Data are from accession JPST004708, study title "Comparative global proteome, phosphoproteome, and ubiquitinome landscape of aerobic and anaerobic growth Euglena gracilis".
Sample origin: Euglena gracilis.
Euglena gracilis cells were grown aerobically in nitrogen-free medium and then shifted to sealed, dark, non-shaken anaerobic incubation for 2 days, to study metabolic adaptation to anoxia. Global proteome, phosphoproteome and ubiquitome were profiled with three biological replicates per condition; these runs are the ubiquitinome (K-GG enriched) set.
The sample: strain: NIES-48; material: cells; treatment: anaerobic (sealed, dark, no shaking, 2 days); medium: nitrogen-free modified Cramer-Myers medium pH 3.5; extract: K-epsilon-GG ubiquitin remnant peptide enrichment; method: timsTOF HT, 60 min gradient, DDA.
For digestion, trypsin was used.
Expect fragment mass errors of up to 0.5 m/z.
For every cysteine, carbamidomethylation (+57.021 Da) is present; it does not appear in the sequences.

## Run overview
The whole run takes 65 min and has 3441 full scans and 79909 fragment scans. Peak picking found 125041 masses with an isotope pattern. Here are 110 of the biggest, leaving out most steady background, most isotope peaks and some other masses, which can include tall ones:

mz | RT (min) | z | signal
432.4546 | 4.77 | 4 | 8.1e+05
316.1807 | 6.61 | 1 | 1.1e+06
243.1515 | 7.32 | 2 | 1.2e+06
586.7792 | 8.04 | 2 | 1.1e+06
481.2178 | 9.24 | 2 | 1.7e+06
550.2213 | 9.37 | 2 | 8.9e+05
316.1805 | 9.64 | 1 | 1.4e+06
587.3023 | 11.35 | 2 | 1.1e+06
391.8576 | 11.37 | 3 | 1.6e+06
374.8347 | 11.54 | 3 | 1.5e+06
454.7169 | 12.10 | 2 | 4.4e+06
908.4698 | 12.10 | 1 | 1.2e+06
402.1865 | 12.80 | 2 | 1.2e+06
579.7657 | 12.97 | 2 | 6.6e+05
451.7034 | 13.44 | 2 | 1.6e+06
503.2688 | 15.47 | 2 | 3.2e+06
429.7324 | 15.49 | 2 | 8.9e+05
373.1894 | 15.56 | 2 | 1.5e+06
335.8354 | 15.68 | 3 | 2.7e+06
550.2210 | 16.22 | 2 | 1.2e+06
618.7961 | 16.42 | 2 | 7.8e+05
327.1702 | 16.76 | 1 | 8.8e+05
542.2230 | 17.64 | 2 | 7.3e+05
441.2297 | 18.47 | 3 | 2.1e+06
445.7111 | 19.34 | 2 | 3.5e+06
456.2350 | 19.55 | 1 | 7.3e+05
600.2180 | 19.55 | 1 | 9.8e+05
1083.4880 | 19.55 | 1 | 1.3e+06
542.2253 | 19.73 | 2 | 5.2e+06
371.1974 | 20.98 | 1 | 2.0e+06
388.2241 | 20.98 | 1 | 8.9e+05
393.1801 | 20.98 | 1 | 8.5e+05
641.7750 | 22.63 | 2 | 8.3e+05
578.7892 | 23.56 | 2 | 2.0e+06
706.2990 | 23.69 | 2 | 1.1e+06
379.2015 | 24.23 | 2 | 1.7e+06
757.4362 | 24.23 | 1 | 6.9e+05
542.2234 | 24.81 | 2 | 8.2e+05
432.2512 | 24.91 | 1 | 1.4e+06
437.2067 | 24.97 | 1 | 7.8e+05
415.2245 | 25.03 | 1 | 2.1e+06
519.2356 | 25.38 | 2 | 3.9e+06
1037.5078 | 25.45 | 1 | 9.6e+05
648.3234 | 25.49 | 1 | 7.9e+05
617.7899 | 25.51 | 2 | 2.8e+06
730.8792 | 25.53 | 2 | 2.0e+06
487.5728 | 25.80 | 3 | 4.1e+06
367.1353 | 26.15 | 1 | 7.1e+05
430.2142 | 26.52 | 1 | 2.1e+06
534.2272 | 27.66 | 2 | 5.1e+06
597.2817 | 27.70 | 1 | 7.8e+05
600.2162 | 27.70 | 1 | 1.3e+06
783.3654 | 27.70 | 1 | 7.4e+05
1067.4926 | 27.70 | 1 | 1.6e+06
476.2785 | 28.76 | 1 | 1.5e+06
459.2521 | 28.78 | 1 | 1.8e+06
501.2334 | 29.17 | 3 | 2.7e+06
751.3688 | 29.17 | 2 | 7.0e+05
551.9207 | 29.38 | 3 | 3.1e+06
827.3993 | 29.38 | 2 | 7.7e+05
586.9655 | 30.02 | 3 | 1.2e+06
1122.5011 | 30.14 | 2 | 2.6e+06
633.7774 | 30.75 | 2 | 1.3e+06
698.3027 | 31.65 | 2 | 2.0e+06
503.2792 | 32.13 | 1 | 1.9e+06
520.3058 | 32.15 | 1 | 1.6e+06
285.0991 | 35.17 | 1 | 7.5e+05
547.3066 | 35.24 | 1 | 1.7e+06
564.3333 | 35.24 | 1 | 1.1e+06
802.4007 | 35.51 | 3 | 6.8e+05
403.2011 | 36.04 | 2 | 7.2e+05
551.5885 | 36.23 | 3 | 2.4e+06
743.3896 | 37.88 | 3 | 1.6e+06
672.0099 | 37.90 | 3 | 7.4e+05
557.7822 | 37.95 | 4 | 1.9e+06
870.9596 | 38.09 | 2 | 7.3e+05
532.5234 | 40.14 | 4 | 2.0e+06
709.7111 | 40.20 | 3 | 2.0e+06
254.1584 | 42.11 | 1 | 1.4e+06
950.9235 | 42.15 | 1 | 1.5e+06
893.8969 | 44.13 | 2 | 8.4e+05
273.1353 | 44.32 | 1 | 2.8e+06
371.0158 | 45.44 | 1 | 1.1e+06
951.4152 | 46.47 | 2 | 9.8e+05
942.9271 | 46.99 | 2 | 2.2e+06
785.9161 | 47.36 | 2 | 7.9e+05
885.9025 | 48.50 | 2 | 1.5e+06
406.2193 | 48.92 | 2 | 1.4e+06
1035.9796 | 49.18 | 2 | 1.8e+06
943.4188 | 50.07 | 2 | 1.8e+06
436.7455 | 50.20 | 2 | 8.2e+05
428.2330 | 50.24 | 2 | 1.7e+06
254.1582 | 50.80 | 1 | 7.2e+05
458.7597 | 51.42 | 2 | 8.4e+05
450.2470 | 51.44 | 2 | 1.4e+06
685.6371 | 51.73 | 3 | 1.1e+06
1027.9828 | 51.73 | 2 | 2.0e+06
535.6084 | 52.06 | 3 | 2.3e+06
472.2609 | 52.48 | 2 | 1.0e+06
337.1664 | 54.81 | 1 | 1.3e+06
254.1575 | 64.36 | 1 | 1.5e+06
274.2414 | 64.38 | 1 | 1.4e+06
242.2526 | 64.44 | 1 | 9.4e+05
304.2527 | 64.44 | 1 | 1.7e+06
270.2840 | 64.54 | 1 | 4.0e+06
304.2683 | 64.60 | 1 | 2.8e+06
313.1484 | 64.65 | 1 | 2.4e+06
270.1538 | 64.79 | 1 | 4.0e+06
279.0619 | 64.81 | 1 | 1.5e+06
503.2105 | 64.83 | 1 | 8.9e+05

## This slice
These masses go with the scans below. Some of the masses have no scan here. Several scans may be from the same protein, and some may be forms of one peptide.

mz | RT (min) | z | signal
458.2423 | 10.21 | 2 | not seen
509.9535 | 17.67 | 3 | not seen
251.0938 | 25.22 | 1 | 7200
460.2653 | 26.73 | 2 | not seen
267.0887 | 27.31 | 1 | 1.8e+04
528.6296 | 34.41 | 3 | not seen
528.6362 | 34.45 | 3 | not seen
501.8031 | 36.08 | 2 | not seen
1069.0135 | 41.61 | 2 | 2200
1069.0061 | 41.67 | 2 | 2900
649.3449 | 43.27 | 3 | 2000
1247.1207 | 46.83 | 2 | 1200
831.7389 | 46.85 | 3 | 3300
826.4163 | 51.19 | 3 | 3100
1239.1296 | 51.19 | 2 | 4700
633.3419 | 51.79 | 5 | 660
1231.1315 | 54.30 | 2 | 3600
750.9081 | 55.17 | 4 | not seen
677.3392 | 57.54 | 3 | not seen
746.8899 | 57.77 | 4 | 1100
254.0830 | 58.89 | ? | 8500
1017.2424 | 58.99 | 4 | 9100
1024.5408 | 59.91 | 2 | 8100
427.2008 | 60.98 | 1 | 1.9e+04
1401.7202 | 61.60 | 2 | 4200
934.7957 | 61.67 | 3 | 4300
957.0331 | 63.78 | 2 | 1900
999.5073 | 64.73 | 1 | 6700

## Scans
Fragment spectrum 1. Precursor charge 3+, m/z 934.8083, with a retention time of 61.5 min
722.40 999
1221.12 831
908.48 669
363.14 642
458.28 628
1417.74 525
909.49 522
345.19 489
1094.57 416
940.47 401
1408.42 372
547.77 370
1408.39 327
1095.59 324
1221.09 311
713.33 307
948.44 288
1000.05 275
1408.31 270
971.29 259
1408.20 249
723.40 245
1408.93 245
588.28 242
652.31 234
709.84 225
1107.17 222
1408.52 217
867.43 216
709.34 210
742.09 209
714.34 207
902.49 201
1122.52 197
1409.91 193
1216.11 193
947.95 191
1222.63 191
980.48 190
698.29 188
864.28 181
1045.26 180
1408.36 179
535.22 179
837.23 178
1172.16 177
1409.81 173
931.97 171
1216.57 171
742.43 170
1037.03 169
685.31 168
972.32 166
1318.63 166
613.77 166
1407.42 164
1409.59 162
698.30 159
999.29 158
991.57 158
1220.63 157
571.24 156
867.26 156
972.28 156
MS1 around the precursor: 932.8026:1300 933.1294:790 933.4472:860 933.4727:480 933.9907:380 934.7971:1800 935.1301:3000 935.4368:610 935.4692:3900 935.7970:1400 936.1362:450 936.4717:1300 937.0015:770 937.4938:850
Peptide matches:
* SQFPGPVNIAYSGVYQWWYTIGLR [99%]
Identified fragments: y3+ = 345.19; b3+ = 363.14; y4+ = 458.28; y8++ = 547.77; a7+ = 685.31; b14++ = 709.84; b7+ = 713.33; y6+ = 722.40; y6+ isotope = 723.40; y7+ = 908.48; y15++ = 931.97; b9+ = 940.47; b17++ = 948.44; y8+ = 1094.57; y8+ isotope = 1095.59; b19++ = 1122.52; y20++ = 1172.16; y21++ = 1221.12; y9+ = 1222.63; b13+ = 1318.63; b14+ = 1417.74

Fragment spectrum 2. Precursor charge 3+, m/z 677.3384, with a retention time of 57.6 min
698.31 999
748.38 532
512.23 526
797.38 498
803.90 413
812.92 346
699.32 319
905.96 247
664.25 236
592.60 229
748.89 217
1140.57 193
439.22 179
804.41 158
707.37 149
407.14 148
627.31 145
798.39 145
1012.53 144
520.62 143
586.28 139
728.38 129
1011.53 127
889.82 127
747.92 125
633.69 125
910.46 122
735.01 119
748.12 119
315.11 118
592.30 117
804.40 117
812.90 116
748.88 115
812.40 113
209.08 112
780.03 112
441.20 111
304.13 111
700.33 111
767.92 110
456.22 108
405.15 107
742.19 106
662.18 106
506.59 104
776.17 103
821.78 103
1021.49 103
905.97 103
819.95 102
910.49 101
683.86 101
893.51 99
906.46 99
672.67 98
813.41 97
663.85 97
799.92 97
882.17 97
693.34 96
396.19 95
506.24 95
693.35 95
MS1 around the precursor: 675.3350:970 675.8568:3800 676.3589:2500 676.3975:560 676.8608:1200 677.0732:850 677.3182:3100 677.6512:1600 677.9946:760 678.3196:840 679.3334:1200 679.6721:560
Peptide matches:
* GYWQELIETLVWAHER [99%]
Identified fragments: y2+ = 304.13; b3+ = 407.14; y3+ = 441.20; y8++ = 506.59; y4+ = 512.23; y10++ = 627.31; b5+ = 664.25; y11++ = 683.86; y5+ = 698.31; y5+ isotope = 699.32; y12++ = 748.38; y6+ = 797.38; y6+ isotope = 798.39; y13-H2O++ or y13-NH3++ = 803.90; y13++ = 812.92; y14++ = 905.96; y7+ = 910.46; y8+ = 1011.53; y9+ = 1140.57

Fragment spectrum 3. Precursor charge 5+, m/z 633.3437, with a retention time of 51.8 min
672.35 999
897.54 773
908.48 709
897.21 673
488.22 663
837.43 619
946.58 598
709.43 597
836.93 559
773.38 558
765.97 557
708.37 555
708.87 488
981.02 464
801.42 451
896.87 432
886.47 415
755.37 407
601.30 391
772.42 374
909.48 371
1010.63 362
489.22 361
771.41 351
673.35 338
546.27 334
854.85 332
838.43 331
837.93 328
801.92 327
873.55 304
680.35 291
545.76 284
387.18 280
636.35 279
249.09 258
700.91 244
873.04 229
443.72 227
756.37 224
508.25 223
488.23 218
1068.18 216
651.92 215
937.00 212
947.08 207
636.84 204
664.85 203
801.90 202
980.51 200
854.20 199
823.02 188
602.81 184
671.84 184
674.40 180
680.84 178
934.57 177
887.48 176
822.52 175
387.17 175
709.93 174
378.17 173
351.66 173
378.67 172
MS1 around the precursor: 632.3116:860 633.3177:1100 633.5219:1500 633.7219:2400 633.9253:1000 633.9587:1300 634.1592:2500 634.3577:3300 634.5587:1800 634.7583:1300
Peptide matches:
* LNHHLSALFGLSSLAWSGHLIHVAIPESR [99%]
Identified fragments: b6++ = 351.66; b7++ = 387.18; b8++ = 443.72; y4+ = 488.22; b10++ = 545.76; y5+ = 601.30; b11++ = 602.81; y11++ = 636.35; y12++ = 664.85; y6+ = 672.35; y6+ isotope = 673.35; b7-H2O+ = 755.37; y7+ = 771.41; b7+ = 773.38; y14++ = 801.42; y15++ = 837.43; b8+ = 886.47; b8+ isotope = 887.48; y8+ = 908.48; y8+ isotope = 909.48; y17++ = 937.00; b18++ = 946.58; y18++ = 981.02

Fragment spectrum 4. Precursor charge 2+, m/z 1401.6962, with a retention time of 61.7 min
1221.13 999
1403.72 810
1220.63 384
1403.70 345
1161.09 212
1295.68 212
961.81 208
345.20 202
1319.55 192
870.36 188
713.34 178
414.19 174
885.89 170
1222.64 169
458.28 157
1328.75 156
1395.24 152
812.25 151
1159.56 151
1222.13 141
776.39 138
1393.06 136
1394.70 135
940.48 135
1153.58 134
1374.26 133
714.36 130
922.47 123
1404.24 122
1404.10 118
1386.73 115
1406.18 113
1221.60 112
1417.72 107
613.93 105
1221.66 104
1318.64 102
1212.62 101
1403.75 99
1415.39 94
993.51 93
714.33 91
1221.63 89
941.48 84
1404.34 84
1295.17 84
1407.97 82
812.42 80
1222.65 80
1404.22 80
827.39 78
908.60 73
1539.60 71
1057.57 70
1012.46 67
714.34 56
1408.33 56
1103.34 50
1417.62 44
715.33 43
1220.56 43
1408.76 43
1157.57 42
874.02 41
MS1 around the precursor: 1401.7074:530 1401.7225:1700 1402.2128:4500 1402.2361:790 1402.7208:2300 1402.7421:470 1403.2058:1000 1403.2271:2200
Same neutral mass as scan 1, in a different charge state and at about the same time. The peaks in common include scan 1's b9+, b13+, b14+, y3+, y4+, y7+, y9+ and y21++.
Peptide matches:
* SQFPGPVNIAYSGVYQWWYTIGLR [90%]
Identified fragments: y3+ = 345.20; y4+ = 458.28; b7+ = 713.34; b7+ isotope = 714.33; b8+ = 827.39; y7+ = 908.60; b9-H2O+ = 922.47; b9+ = 940.48; b9+ isotope = 941.48; b10-H2O+ = 993.51; b11-NH3+ = 1157.57; y21++ = 1220.63; y9+ = 1222.64; b13+ = 1318.64; b14+ = 1417.72

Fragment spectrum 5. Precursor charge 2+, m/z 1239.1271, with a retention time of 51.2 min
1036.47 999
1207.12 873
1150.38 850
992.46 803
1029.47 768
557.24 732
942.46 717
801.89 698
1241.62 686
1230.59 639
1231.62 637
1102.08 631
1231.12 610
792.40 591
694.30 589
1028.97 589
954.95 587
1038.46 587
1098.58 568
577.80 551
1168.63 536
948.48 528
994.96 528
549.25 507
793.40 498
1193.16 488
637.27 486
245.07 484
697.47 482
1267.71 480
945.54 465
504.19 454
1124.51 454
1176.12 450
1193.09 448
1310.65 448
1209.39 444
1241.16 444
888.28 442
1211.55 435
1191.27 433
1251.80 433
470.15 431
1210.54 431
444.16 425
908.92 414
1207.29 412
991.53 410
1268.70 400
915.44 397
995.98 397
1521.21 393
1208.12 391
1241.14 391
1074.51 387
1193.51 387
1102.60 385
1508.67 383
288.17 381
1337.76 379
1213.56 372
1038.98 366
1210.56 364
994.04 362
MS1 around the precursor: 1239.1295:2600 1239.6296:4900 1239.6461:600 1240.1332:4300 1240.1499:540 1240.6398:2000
Peptide matches:
* AGM(+15.99)PALQGSILLVSMSNPQYDIR [90%]
Identified fragments: y2+ = 288.17; b5+ = 444.16; b6+ = 557.24; y5+ = 694.30; b10+ = 942.46; y8+ = 992.46; b12+ = 1168.63; y10+ = 1210.54; b13+ = 1267.71; b13+ isotope = 1268.70

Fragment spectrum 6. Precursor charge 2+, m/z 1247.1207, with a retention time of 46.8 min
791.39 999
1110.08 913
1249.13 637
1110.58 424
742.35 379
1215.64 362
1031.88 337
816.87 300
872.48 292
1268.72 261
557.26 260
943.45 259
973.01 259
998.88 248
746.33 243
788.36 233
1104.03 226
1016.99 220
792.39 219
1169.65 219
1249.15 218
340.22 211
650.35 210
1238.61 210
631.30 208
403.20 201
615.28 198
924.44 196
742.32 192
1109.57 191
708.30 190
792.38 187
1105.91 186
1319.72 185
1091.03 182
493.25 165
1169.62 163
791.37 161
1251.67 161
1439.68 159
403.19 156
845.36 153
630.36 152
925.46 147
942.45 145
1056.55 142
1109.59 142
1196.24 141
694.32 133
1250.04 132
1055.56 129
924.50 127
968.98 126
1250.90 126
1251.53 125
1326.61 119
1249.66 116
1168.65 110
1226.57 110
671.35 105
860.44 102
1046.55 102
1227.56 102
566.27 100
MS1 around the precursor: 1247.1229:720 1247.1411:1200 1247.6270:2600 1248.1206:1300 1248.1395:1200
Compared with scan 5, this peptide measures about 15.99 Da heavier. Shared peaks include scan 5's b6+, b10+, b12+ and y5+. Shifted by that mass: scan 5's y10+ to 1226.57.
Peptide matches:
* AGM(+15.99)PALQGSILLVSM(+15.99)SNPQYDIR [99%]
Identified fragments: y3+ = 403.20; b6+ = 557.26; y4+ = 566.27; y5+ = 694.32; b8+ = 742.35; y6+ = 791.39; y6+ isotope = 792.38; b10-H2O+ = 924.44; b10+ = 942.45; y17++ = 968.98; b11+ = 1055.56; y20++ = 1110.08; b12+ = 1168.65; y10+ = 1226.57; y10+ isotope = 1227.56; b13-H2O+ = 1249.66

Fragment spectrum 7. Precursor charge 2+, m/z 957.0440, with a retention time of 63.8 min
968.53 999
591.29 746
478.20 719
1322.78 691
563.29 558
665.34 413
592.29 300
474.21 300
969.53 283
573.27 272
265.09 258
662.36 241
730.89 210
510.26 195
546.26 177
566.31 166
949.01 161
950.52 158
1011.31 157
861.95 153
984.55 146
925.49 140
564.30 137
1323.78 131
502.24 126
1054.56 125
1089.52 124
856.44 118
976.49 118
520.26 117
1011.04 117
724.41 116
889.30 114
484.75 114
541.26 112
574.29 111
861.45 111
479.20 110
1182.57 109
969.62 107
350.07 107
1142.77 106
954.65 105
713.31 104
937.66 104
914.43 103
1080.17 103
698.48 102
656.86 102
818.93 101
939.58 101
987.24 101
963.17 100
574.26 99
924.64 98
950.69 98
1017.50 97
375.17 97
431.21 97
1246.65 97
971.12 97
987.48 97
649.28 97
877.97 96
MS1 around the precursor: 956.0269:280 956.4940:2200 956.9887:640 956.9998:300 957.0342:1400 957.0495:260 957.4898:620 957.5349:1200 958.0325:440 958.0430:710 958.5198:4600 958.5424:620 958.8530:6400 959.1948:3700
Peptide matches:
* TYVNLPGAILFTIIYSK [90%]
Identified fragments: b2+ = 265.09; b4+ = 478.20; b4+ isotope = 479.20; y4+ = 510.26; a5+ = 563.29; b5-H2O+ = 573.27; b5+ = 591.29; b5+ isotope = 592.29; y6+ = 724.41; y8+ = 984.55; y12+ = 1322.78; y12+ isotope = 1323.78

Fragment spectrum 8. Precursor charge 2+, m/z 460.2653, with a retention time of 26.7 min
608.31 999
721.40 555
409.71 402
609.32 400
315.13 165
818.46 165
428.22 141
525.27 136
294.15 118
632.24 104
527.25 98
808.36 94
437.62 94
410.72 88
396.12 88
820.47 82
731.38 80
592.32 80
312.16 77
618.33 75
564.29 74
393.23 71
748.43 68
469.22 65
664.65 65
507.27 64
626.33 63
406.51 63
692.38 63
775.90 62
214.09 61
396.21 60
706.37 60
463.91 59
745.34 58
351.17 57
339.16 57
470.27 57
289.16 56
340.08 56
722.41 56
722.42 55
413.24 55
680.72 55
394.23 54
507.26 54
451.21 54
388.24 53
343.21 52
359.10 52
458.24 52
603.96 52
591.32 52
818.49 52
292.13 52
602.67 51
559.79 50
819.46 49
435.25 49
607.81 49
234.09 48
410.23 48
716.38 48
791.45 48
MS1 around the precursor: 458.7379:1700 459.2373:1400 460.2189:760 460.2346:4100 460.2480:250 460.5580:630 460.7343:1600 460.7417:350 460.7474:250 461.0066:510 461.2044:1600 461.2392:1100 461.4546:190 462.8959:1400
Peptide matches:
* TPITNVFK [99%]
Identified fragments: y2+ or b3-H2O+ = 294.15; b3+ = 312.16; y3+ = 393.23; y7++ = 409.71; b4+ = 413.24; y4+ = 507.27; b5+ = 527.25; y5-NH3+ = 591.32; y5+ = 608.31; y5+ isotope = 609.32; b6+ = 626.33; y6+ = 721.40; y6+ isotope = 722.41; y7+ = 818.46

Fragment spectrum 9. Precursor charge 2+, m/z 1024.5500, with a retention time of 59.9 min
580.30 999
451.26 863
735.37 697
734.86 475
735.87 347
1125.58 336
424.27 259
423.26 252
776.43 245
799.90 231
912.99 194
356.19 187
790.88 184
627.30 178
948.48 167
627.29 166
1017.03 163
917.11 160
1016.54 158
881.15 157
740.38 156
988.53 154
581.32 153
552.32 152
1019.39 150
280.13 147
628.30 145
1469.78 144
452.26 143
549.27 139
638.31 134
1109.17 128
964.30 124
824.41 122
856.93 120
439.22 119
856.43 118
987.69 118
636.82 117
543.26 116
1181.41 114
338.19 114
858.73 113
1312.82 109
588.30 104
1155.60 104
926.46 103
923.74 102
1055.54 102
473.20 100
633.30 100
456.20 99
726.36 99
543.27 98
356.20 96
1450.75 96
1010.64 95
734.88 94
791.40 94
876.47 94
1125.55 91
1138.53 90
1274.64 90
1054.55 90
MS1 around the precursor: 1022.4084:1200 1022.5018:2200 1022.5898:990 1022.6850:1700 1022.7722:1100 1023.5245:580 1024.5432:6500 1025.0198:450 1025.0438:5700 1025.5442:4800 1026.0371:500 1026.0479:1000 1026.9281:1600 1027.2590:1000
Peptide matches:
* (-17.03)-QILIEPVFAQWIQSAHGK [99%]
Identified fragments: b3+ = 338.19; a4+ = 423.26; b4+ = 451.26; b4+ isotope = 452.26; a5+ = 552.32; b5+ = 580.30; b5+ isotope = 581.32; y6+ = 627.30; y11++ = 636.82; y13++ = 735.37; y7+ = 740.38; b7+ = 776.43; y8+ = 926.46; y9+ = 1054.55; y10+ = 1125.58; y13-H2O+ = 1450.75

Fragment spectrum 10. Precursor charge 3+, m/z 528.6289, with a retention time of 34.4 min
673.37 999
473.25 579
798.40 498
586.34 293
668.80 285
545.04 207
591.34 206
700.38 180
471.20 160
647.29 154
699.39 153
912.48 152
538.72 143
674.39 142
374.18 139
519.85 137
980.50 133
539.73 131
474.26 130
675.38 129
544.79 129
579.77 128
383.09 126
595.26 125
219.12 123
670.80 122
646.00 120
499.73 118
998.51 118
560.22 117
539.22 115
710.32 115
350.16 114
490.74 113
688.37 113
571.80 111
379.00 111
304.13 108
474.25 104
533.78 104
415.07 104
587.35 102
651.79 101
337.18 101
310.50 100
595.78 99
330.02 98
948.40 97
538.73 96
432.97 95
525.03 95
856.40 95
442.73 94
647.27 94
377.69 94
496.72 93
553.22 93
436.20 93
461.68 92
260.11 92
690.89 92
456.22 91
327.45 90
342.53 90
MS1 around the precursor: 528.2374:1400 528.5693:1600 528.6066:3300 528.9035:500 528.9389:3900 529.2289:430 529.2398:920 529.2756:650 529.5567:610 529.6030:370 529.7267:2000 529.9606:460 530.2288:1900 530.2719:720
Peptide matches:
* WTDKPVALSIVQAR [99%]
Identified fragments: a2+ = 260.11; y3+ = 374.18; b8++ or y4-NH3+ = 456.22; y4+ = 473.25; y4+ isotope = 474.25; b9++ = 499.73; y5+ = 586.34; y5+ isotope = 587.35; y11++ = 591.34; y6+ = 673.37; y6+ isotope = 674.39; y13++ or a6+ = 699.39; b6-NH3+ = 710.32; b7+ = 798.40; b9-H2O+ = 980.50; b9+ = 998.51

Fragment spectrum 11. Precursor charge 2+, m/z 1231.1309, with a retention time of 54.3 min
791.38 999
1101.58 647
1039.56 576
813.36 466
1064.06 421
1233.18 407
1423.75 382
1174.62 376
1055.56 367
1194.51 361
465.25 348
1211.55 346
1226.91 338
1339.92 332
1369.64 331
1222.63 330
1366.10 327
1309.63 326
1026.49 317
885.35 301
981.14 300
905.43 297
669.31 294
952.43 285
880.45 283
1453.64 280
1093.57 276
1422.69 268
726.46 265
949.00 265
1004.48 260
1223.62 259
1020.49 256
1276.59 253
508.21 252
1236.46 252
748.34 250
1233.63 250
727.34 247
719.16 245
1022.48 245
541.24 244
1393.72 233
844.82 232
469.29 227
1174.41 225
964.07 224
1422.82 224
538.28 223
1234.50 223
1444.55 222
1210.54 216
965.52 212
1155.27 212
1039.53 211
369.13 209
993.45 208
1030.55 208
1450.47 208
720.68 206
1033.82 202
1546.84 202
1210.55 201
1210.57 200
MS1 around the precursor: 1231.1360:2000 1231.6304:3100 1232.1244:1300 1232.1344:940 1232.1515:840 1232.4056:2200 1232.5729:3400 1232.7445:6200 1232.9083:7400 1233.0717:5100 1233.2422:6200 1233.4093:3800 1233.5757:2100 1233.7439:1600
Peptide matches:
* AGMPALQGSILLVSMSNPQYDIR [90%]
Identified fragments: b6+ = 541.24; b7+ = 669.31; b8+ = 726.46; y6+ = 791.38; b9+ = 813.36; y7+ = 905.43; b11-NH3+ = 1022.48; b11+ = 1039.56; y20++ = 1101.58; y10+ = 1210.54; b13-H2O+ = 1233.63; b13-H2O+ isotope = 1234.50; y11+ = 1309.63; y12+ = 1422.69

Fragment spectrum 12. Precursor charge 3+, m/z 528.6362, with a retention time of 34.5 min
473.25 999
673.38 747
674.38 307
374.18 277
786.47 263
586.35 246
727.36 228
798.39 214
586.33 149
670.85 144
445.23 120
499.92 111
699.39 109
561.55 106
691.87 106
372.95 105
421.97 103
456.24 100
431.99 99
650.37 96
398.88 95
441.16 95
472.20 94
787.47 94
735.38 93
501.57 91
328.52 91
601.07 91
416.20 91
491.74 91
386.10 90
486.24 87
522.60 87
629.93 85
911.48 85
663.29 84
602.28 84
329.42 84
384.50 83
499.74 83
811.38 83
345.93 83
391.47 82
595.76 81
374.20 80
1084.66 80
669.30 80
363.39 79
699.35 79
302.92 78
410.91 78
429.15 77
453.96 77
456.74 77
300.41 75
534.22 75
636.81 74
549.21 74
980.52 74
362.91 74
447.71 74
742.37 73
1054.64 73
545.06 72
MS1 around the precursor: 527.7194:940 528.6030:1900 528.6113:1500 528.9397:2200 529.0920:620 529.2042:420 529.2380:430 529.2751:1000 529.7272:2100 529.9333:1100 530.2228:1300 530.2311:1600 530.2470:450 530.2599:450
Same precursor as scan 10 and at about the same time. The peaks in common include scan 10's b7+, b9++, y3+, y4+, y5+ and y6+.
Peptide matches:
* WTDKPVALSIVQAR [99%]
Identified fragments: y3+ = 374.18; y8++ = 429.15; b8++ = 456.74; y4+ = 473.25; b9++ = 499.92; prec-H2O+++ = 522.60; y5+ = 586.35; y6+ = 673.38; y6+ isotope = 674.38; y13++ or a6+ = 699.39; b6+ = 727.36; y7+ = 786.47; y7+ isotope = 787.47; b7+ = 798.39; b8+ = 911.48; b9-H2O+ = 980.52

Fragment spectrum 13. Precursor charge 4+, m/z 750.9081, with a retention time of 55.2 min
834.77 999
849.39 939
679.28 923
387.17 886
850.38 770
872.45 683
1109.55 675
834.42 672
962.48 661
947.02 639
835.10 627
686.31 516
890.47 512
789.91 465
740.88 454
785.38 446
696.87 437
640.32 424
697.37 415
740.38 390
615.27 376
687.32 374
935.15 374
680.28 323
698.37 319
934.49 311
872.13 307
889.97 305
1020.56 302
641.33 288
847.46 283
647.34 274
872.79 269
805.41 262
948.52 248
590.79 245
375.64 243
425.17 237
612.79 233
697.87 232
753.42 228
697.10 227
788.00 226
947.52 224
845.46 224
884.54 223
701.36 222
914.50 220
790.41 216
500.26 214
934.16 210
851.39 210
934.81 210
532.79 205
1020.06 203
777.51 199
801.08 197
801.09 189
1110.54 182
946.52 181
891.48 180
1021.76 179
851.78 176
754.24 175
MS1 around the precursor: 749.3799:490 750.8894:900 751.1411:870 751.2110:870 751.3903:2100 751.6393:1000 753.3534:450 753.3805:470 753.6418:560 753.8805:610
Peptide matches:
* SLWLTDIAHHHLAIAVLFIVAGHM(+15.99)YR [99%]
Identified fragments: y6++ = 375.64; b3+ = 387.17; y7++ = 425.17; b4+ = 500.26; y5+ = 679.28; y5+ isotope = 680.28; y12++ = 696.87; y18+++ = 701.36; y13++ = 753.42; y21+++ = 801.08; b14++ = 805.41; y22+++ = 834.77; y15++ = 845.46; y7+ = 849.39; y23+++ or a8+ = 872.45; b16++ = 890.47; y16++ = 914.50; y24+++ = 934.49; b17++ = 947.02; y8+ = 962.48; b18++ = 1020.56; y9+ = 1109.55; y9+ isotope = 1110.54

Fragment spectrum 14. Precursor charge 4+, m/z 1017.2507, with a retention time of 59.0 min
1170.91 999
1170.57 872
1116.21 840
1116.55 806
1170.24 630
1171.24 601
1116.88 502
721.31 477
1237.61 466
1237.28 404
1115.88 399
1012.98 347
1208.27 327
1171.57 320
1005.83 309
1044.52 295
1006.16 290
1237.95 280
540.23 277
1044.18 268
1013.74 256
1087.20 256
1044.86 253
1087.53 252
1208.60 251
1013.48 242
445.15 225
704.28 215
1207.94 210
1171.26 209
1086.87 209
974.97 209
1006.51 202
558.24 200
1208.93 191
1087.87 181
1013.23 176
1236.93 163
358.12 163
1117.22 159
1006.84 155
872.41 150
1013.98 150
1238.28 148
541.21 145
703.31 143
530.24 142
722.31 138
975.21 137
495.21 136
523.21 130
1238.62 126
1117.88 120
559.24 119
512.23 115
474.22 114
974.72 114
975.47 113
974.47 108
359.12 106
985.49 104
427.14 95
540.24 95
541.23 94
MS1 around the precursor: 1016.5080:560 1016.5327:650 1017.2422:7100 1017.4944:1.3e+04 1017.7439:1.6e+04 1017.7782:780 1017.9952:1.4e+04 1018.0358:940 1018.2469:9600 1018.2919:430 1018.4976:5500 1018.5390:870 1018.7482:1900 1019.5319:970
Peptide matches:
* GNWSLYSENPDSLTHVFGTASGAGTAVLTFLGGFHPETK [90%]
Identified fragments: b3+ = 358.12; b4-H2O+ = 427.14; b4+ = 445.15; y4+ = 474.22; b5-H2O+ = 540.23; b5+ = 558.24; b6-H2O+ = 703.31; b6-NH3+ = 704.28; b6+ = 721.31; b6+ isotope = 722.31; y8+ = 872.41; b17++ = 974.72; y9+ = 985.49; y30+++ = 1005.83; prec-H2O++++ = 1012.98; y32+++ = 1087.20; y33+++ = 1116.21; y34+++ = 1170.57; y35+++ = 1208.27; y36+++ = 1237.28

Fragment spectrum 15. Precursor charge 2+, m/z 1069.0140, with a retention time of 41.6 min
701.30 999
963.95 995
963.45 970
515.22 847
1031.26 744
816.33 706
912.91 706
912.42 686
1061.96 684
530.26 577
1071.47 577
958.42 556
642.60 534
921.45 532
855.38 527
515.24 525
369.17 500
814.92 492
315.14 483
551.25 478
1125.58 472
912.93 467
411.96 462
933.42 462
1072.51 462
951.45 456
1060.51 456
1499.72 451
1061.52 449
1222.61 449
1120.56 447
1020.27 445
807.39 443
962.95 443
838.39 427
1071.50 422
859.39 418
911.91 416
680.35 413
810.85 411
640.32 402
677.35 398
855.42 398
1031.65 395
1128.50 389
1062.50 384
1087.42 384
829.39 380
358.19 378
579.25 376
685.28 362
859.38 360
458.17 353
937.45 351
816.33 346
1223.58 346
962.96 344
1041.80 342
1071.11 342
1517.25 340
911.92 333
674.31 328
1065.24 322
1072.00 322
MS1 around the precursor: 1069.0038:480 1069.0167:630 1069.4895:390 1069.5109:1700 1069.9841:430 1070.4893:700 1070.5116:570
Peptide matches:
* NVTPEVSQADLQGLCSSFGK [90%]
Identified fragments: b3+ = 315.14; b6+ = 640.32; y6+ = 685.28; y8+ or b8+ = 855.38; y17++ = 911.91

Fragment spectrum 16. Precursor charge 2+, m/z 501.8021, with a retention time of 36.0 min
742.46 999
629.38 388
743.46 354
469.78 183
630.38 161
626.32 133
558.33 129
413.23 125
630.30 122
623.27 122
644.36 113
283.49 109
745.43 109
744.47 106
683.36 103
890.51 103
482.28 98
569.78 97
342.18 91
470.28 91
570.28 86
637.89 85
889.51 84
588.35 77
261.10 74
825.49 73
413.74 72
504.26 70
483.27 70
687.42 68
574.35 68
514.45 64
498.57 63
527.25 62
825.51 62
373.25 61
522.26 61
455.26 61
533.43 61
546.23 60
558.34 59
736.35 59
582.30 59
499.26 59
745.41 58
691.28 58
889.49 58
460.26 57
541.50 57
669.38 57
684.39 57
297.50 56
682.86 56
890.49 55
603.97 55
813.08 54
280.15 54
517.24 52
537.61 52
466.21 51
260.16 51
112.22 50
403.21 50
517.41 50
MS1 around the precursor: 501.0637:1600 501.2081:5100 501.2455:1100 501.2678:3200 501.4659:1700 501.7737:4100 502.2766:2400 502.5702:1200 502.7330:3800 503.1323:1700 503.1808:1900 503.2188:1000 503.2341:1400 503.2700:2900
Peptide matches:
* LM(+15.99)LAANILK [99%]
Identified fragments: y2+ = 260.16; b2+ = 261.10; y3+ = 373.25; y4-NH3+ = 470.28; y5+ = 558.33; y6+ = 629.38; y7+ = 742.46; y8+ = 889.51; y8+ isotope = 890.49

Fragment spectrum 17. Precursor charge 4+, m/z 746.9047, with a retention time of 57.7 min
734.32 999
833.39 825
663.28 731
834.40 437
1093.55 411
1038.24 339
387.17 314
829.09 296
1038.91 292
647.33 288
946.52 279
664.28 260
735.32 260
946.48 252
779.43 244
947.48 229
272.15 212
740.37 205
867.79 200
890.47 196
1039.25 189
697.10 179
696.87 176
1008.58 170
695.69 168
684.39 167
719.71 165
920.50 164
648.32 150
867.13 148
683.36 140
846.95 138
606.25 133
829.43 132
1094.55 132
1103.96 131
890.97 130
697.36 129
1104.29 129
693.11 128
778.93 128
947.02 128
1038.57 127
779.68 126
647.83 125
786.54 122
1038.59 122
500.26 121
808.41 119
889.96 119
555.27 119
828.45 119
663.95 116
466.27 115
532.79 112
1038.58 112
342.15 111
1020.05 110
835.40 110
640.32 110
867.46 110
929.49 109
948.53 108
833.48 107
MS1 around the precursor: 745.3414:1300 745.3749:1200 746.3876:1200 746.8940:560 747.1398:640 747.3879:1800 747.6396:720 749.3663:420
Compared with scan 13, this peptide measures about 16.01 Da lighter. Shared peaks include that scan's b3+, b4+, b16++ and b17++. Moved by the same mass: that scan's y5+ to 663.28, y7+ to 833.39, y8+ to 946.52, y9+ to 1093.55.
Peptide matches:
* SLWLTDIAHHHLAIAVLFIVAGHMYR [90%]
Identified fragments: b3+ = 387.17; b4+ = 500.26; y4+ = 606.25; y5+ = 663.28; y6+ = 734.32; y6+ isotope = 735.32; b7+ = 829.43; y7+ = 833.39; b16++ = 890.47; y8-NH3+ = 929.49; y8+ = 946.52; b17++ = 947.02; b18++ = 1020.05; y9+ = 1093.55; y9+ isotope = 1094.55

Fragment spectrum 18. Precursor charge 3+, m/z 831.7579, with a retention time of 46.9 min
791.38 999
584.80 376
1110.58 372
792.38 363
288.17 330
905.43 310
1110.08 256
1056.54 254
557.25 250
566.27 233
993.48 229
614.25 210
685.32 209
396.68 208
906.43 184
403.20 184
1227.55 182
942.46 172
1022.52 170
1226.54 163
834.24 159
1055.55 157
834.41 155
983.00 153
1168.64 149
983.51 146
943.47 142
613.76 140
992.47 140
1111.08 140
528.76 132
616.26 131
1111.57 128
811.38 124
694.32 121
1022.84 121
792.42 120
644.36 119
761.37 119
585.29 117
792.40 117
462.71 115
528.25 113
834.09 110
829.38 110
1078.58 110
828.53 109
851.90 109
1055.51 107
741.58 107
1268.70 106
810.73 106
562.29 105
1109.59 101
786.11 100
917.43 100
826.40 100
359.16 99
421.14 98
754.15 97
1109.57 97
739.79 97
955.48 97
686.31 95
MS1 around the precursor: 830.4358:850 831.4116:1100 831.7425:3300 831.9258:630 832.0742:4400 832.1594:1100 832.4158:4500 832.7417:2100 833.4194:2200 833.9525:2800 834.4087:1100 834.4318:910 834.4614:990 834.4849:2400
Same neutral mass as scan 6, in a different charge state and at about the same time. Recurring here: scan 6's b11+, b12+, y3+, y4+, y5+, y6+, y10+ and y20++.
Peptide matches:
* AGM(+15.99)PALQGSILLVSM(+15.99)SNPQYDIR [99%]
Identified fragments: y2+ = 288.17; y3+ = 403.20; b11++ = 528.76; b6+ = 557.25; y4+ = 566.27; b12++ = 584.80; y10++ = 613.76; b7+ = 685.32; b7+ isotope = 686.31; y5+ = 694.32; y6+ = 791.38; y6+ isotope = 792.38; b9-H2O+ = 811.38; b9+ = 829.38; b17++ = 851.90; y7+ = 905.43; y7+ isotope = 906.43; b10+ = 942.46; b19-H2O++ = 955.48; y8+ = 992.47; b11+ = 1055.55; y20++ = 1110.08; b12+ = 1168.64; y10+ = 1226.54

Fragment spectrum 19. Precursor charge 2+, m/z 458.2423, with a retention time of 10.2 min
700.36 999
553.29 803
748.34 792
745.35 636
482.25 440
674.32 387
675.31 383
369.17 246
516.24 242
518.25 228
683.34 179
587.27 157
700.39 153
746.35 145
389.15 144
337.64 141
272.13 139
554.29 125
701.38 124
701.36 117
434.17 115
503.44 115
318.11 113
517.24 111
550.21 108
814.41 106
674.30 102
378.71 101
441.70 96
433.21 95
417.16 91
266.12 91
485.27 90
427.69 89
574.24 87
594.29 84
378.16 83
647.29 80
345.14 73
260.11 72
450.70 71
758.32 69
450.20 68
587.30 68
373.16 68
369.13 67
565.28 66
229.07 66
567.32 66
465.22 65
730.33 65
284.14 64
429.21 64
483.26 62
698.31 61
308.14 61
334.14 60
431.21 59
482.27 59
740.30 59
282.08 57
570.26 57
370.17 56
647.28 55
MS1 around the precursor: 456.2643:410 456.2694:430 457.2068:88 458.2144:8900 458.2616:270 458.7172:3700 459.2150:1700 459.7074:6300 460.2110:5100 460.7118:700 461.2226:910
Peptide matches:
* TNFAIGHR [90%]
Identified fragments: b3-H2O+ = 345.14; y3+ = 369.17; y3+ isotope = 370.17; b4-NH3+ = 417.16; b4+ = 434.17; y4-NH3+ = 465.22; y4+ = 482.25; y5+ = 553.29; y5+ isotope = 554.29; b6-NH3+ = 587.27; y6-NH3+ = 683.34; y6+ = 700.36; y7+ = 814.41

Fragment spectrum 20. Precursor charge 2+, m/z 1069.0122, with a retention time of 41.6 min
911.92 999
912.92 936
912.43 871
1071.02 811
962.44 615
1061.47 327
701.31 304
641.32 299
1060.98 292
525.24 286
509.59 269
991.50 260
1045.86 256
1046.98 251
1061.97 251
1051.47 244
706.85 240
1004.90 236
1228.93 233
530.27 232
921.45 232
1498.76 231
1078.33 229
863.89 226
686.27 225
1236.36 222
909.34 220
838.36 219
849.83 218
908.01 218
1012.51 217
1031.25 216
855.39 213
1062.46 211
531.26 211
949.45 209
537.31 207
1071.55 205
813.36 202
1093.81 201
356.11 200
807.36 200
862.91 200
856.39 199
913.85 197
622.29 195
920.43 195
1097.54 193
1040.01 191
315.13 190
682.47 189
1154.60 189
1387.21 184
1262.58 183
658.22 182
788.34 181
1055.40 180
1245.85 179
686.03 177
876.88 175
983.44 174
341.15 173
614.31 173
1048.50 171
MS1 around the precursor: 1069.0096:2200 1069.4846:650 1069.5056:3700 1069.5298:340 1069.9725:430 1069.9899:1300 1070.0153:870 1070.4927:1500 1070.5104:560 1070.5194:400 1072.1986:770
Peptide matches:
* NVTPEVSQADLQGLCSSFGK [90%]
Identified fragments: b3+ = 315.13; y5+ = 525.24; b6-H2O+ = 622.29; b8-NH3+ or y8-NH3+ = 838.36; y8+ or b8+ = 855.39; b9-NH3+ = 909.34; y17++ = 911.92; y18++ = 962.44; y9+ = 983.44; b11+ = 1154.60

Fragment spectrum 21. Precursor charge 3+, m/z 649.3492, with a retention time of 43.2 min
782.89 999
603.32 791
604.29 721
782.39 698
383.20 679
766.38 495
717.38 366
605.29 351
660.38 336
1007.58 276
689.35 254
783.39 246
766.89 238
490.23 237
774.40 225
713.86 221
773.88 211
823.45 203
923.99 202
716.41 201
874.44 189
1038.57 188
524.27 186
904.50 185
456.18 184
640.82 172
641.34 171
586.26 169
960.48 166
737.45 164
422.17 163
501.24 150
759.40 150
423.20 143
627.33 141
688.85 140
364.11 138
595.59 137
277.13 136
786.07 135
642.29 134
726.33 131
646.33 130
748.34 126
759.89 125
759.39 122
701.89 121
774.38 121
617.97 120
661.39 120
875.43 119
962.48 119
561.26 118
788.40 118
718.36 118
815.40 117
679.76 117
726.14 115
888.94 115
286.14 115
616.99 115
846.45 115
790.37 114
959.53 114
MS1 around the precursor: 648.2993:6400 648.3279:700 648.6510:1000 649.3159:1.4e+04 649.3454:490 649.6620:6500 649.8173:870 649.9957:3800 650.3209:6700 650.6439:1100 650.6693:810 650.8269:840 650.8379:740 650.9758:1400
Peptide matches:
* HPLAANIGANLAHPWPPVA [95%]
Identified fragments: y3+ = 286.14; y4+ = 383.20; b5+ = 490.23; b6-H2O+ = 586.26; b13++ = 640.82; b14++ or a7+ = 689.35; b7+ = 717.38; b7+ isotope = 718.36; b8+ = 774.40; b15++ = 782.89; y8+ = 874.44; y8+ isotope = 875.43; b10+ = 959.53

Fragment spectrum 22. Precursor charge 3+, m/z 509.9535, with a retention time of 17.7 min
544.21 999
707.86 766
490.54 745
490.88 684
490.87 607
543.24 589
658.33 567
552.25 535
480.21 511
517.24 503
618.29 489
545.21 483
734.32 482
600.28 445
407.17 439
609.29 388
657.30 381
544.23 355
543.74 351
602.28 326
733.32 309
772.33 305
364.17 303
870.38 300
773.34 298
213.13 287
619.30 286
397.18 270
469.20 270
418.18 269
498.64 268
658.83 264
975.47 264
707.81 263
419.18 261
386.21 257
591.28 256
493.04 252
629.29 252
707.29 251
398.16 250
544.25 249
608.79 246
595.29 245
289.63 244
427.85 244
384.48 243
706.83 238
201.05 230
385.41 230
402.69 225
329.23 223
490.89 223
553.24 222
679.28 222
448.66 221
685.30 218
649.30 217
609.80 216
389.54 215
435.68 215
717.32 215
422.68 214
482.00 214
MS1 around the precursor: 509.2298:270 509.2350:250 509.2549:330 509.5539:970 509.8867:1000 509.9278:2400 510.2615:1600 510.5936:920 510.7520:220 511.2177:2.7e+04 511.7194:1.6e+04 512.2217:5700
Peptide matches:
* IVVIQK(+114.04)DTVENR [99%]
Identified fragments: b2+ = 213.13; y3+ = 418.18; y4+ = 517.24; y8++ = 552.25; y9++ = 609.29; y5+ = 618.29; y10++ = 658.33; y11++ = 707.86; y6+ = 733.32; y7+ = 975.47

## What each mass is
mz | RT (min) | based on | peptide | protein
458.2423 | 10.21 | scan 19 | TNFAIGHR | psaB
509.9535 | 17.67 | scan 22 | IVVIQK(+114.04)DTVENR | PTBP-E
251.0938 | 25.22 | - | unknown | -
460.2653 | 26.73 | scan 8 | TPITNVFK | psaB
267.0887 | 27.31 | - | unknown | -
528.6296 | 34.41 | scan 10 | WTDKPVALSIVQAR | psaB
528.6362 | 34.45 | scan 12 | WTDKPVALSIVQAR | psaB
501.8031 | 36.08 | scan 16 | LM(+15.99)LAANILK | 40S ribosomal protein S21 (A0A7L5NXY5)
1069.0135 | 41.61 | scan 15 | NVTPEVSQADLQGLCSSFGK | PTBP-E
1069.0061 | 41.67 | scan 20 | NVTPEVSQADLQGLCSSFGK | PTBP-E
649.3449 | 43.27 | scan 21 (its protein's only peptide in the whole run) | HPLAANIGANLAHPWPPVA | Light-harvesting complex I LH35 proteins (P08975) (rests on one peptide)
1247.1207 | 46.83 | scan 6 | AGM(+15.99)PALQGSILLVSM(+15.99)SNPQYDIR | PTBP-E
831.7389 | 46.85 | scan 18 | AGM(+15.99)PALQGSILLVSM(+15.99)SNPQYDIR | PTBP-E
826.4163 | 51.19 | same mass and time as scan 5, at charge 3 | AGM(+15.99)PALQGSILLVSMSNPQYDIR | PTBP-E
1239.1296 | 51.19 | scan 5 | AGM(+15.99)PALQGSILLVSMSNPQYDIR | PTBP-E
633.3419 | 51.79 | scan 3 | LNHHLSALFGLSSLAWSGHLIHVAIPESR | psaB
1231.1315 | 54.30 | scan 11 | AGMPALQGSILLVSMSNPQYDIR | PTBP-E
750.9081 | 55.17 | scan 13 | SLWLTDIAHHHLAIAVLFIVAGHM(+15.99)YR | psaB
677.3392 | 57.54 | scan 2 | GYWQELIETLVWAHER | psaB
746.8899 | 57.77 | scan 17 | SLWLTDIAHHHLAIAVLFIVAGHMYR | psaB
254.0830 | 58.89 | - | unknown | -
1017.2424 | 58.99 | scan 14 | GNWSLYSENPDSLTHVFGTASGAGTAVLTFLGGFHPETK | psaB
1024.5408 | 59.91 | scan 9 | (-17.03)-QILIEPVFAQWIQSAHGK | psaB
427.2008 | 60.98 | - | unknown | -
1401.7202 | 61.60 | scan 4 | SQFPGPVNIAYSGVYQWWYTIGLR | psaB
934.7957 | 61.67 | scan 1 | SQFPGPVNIAYSGVYQWWYTIGLR | psaB
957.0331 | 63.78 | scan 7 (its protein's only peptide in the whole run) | TYVNLPGAILFTIIYSK | ADP,ATP carrier protein (E6Y2N7) (rests on one peptide)
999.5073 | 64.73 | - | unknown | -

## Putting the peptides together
- Scans 1, 2, 3, 4, 8, 9, 10, 12, 13, 14, 17 and 19: 9 peptides of Photosystem I P700 chlorophyll a apoprotein A2 (psaB, P19431, Euglena gracilis). These scans cover residues 107-130, 175-203, 228-300, 452-469 and 669-706 of its 734 residues.
- Scans 5, 6, 11, 15, 18, 20 and 22: 3 peptides of Polypyrimidine tract-binding protein 1/2 (PTBP-E, A0AA51YE80, Euglena gracilis). These scans cover residues 13-32, 88-110 and 133-144 of its 284 residues.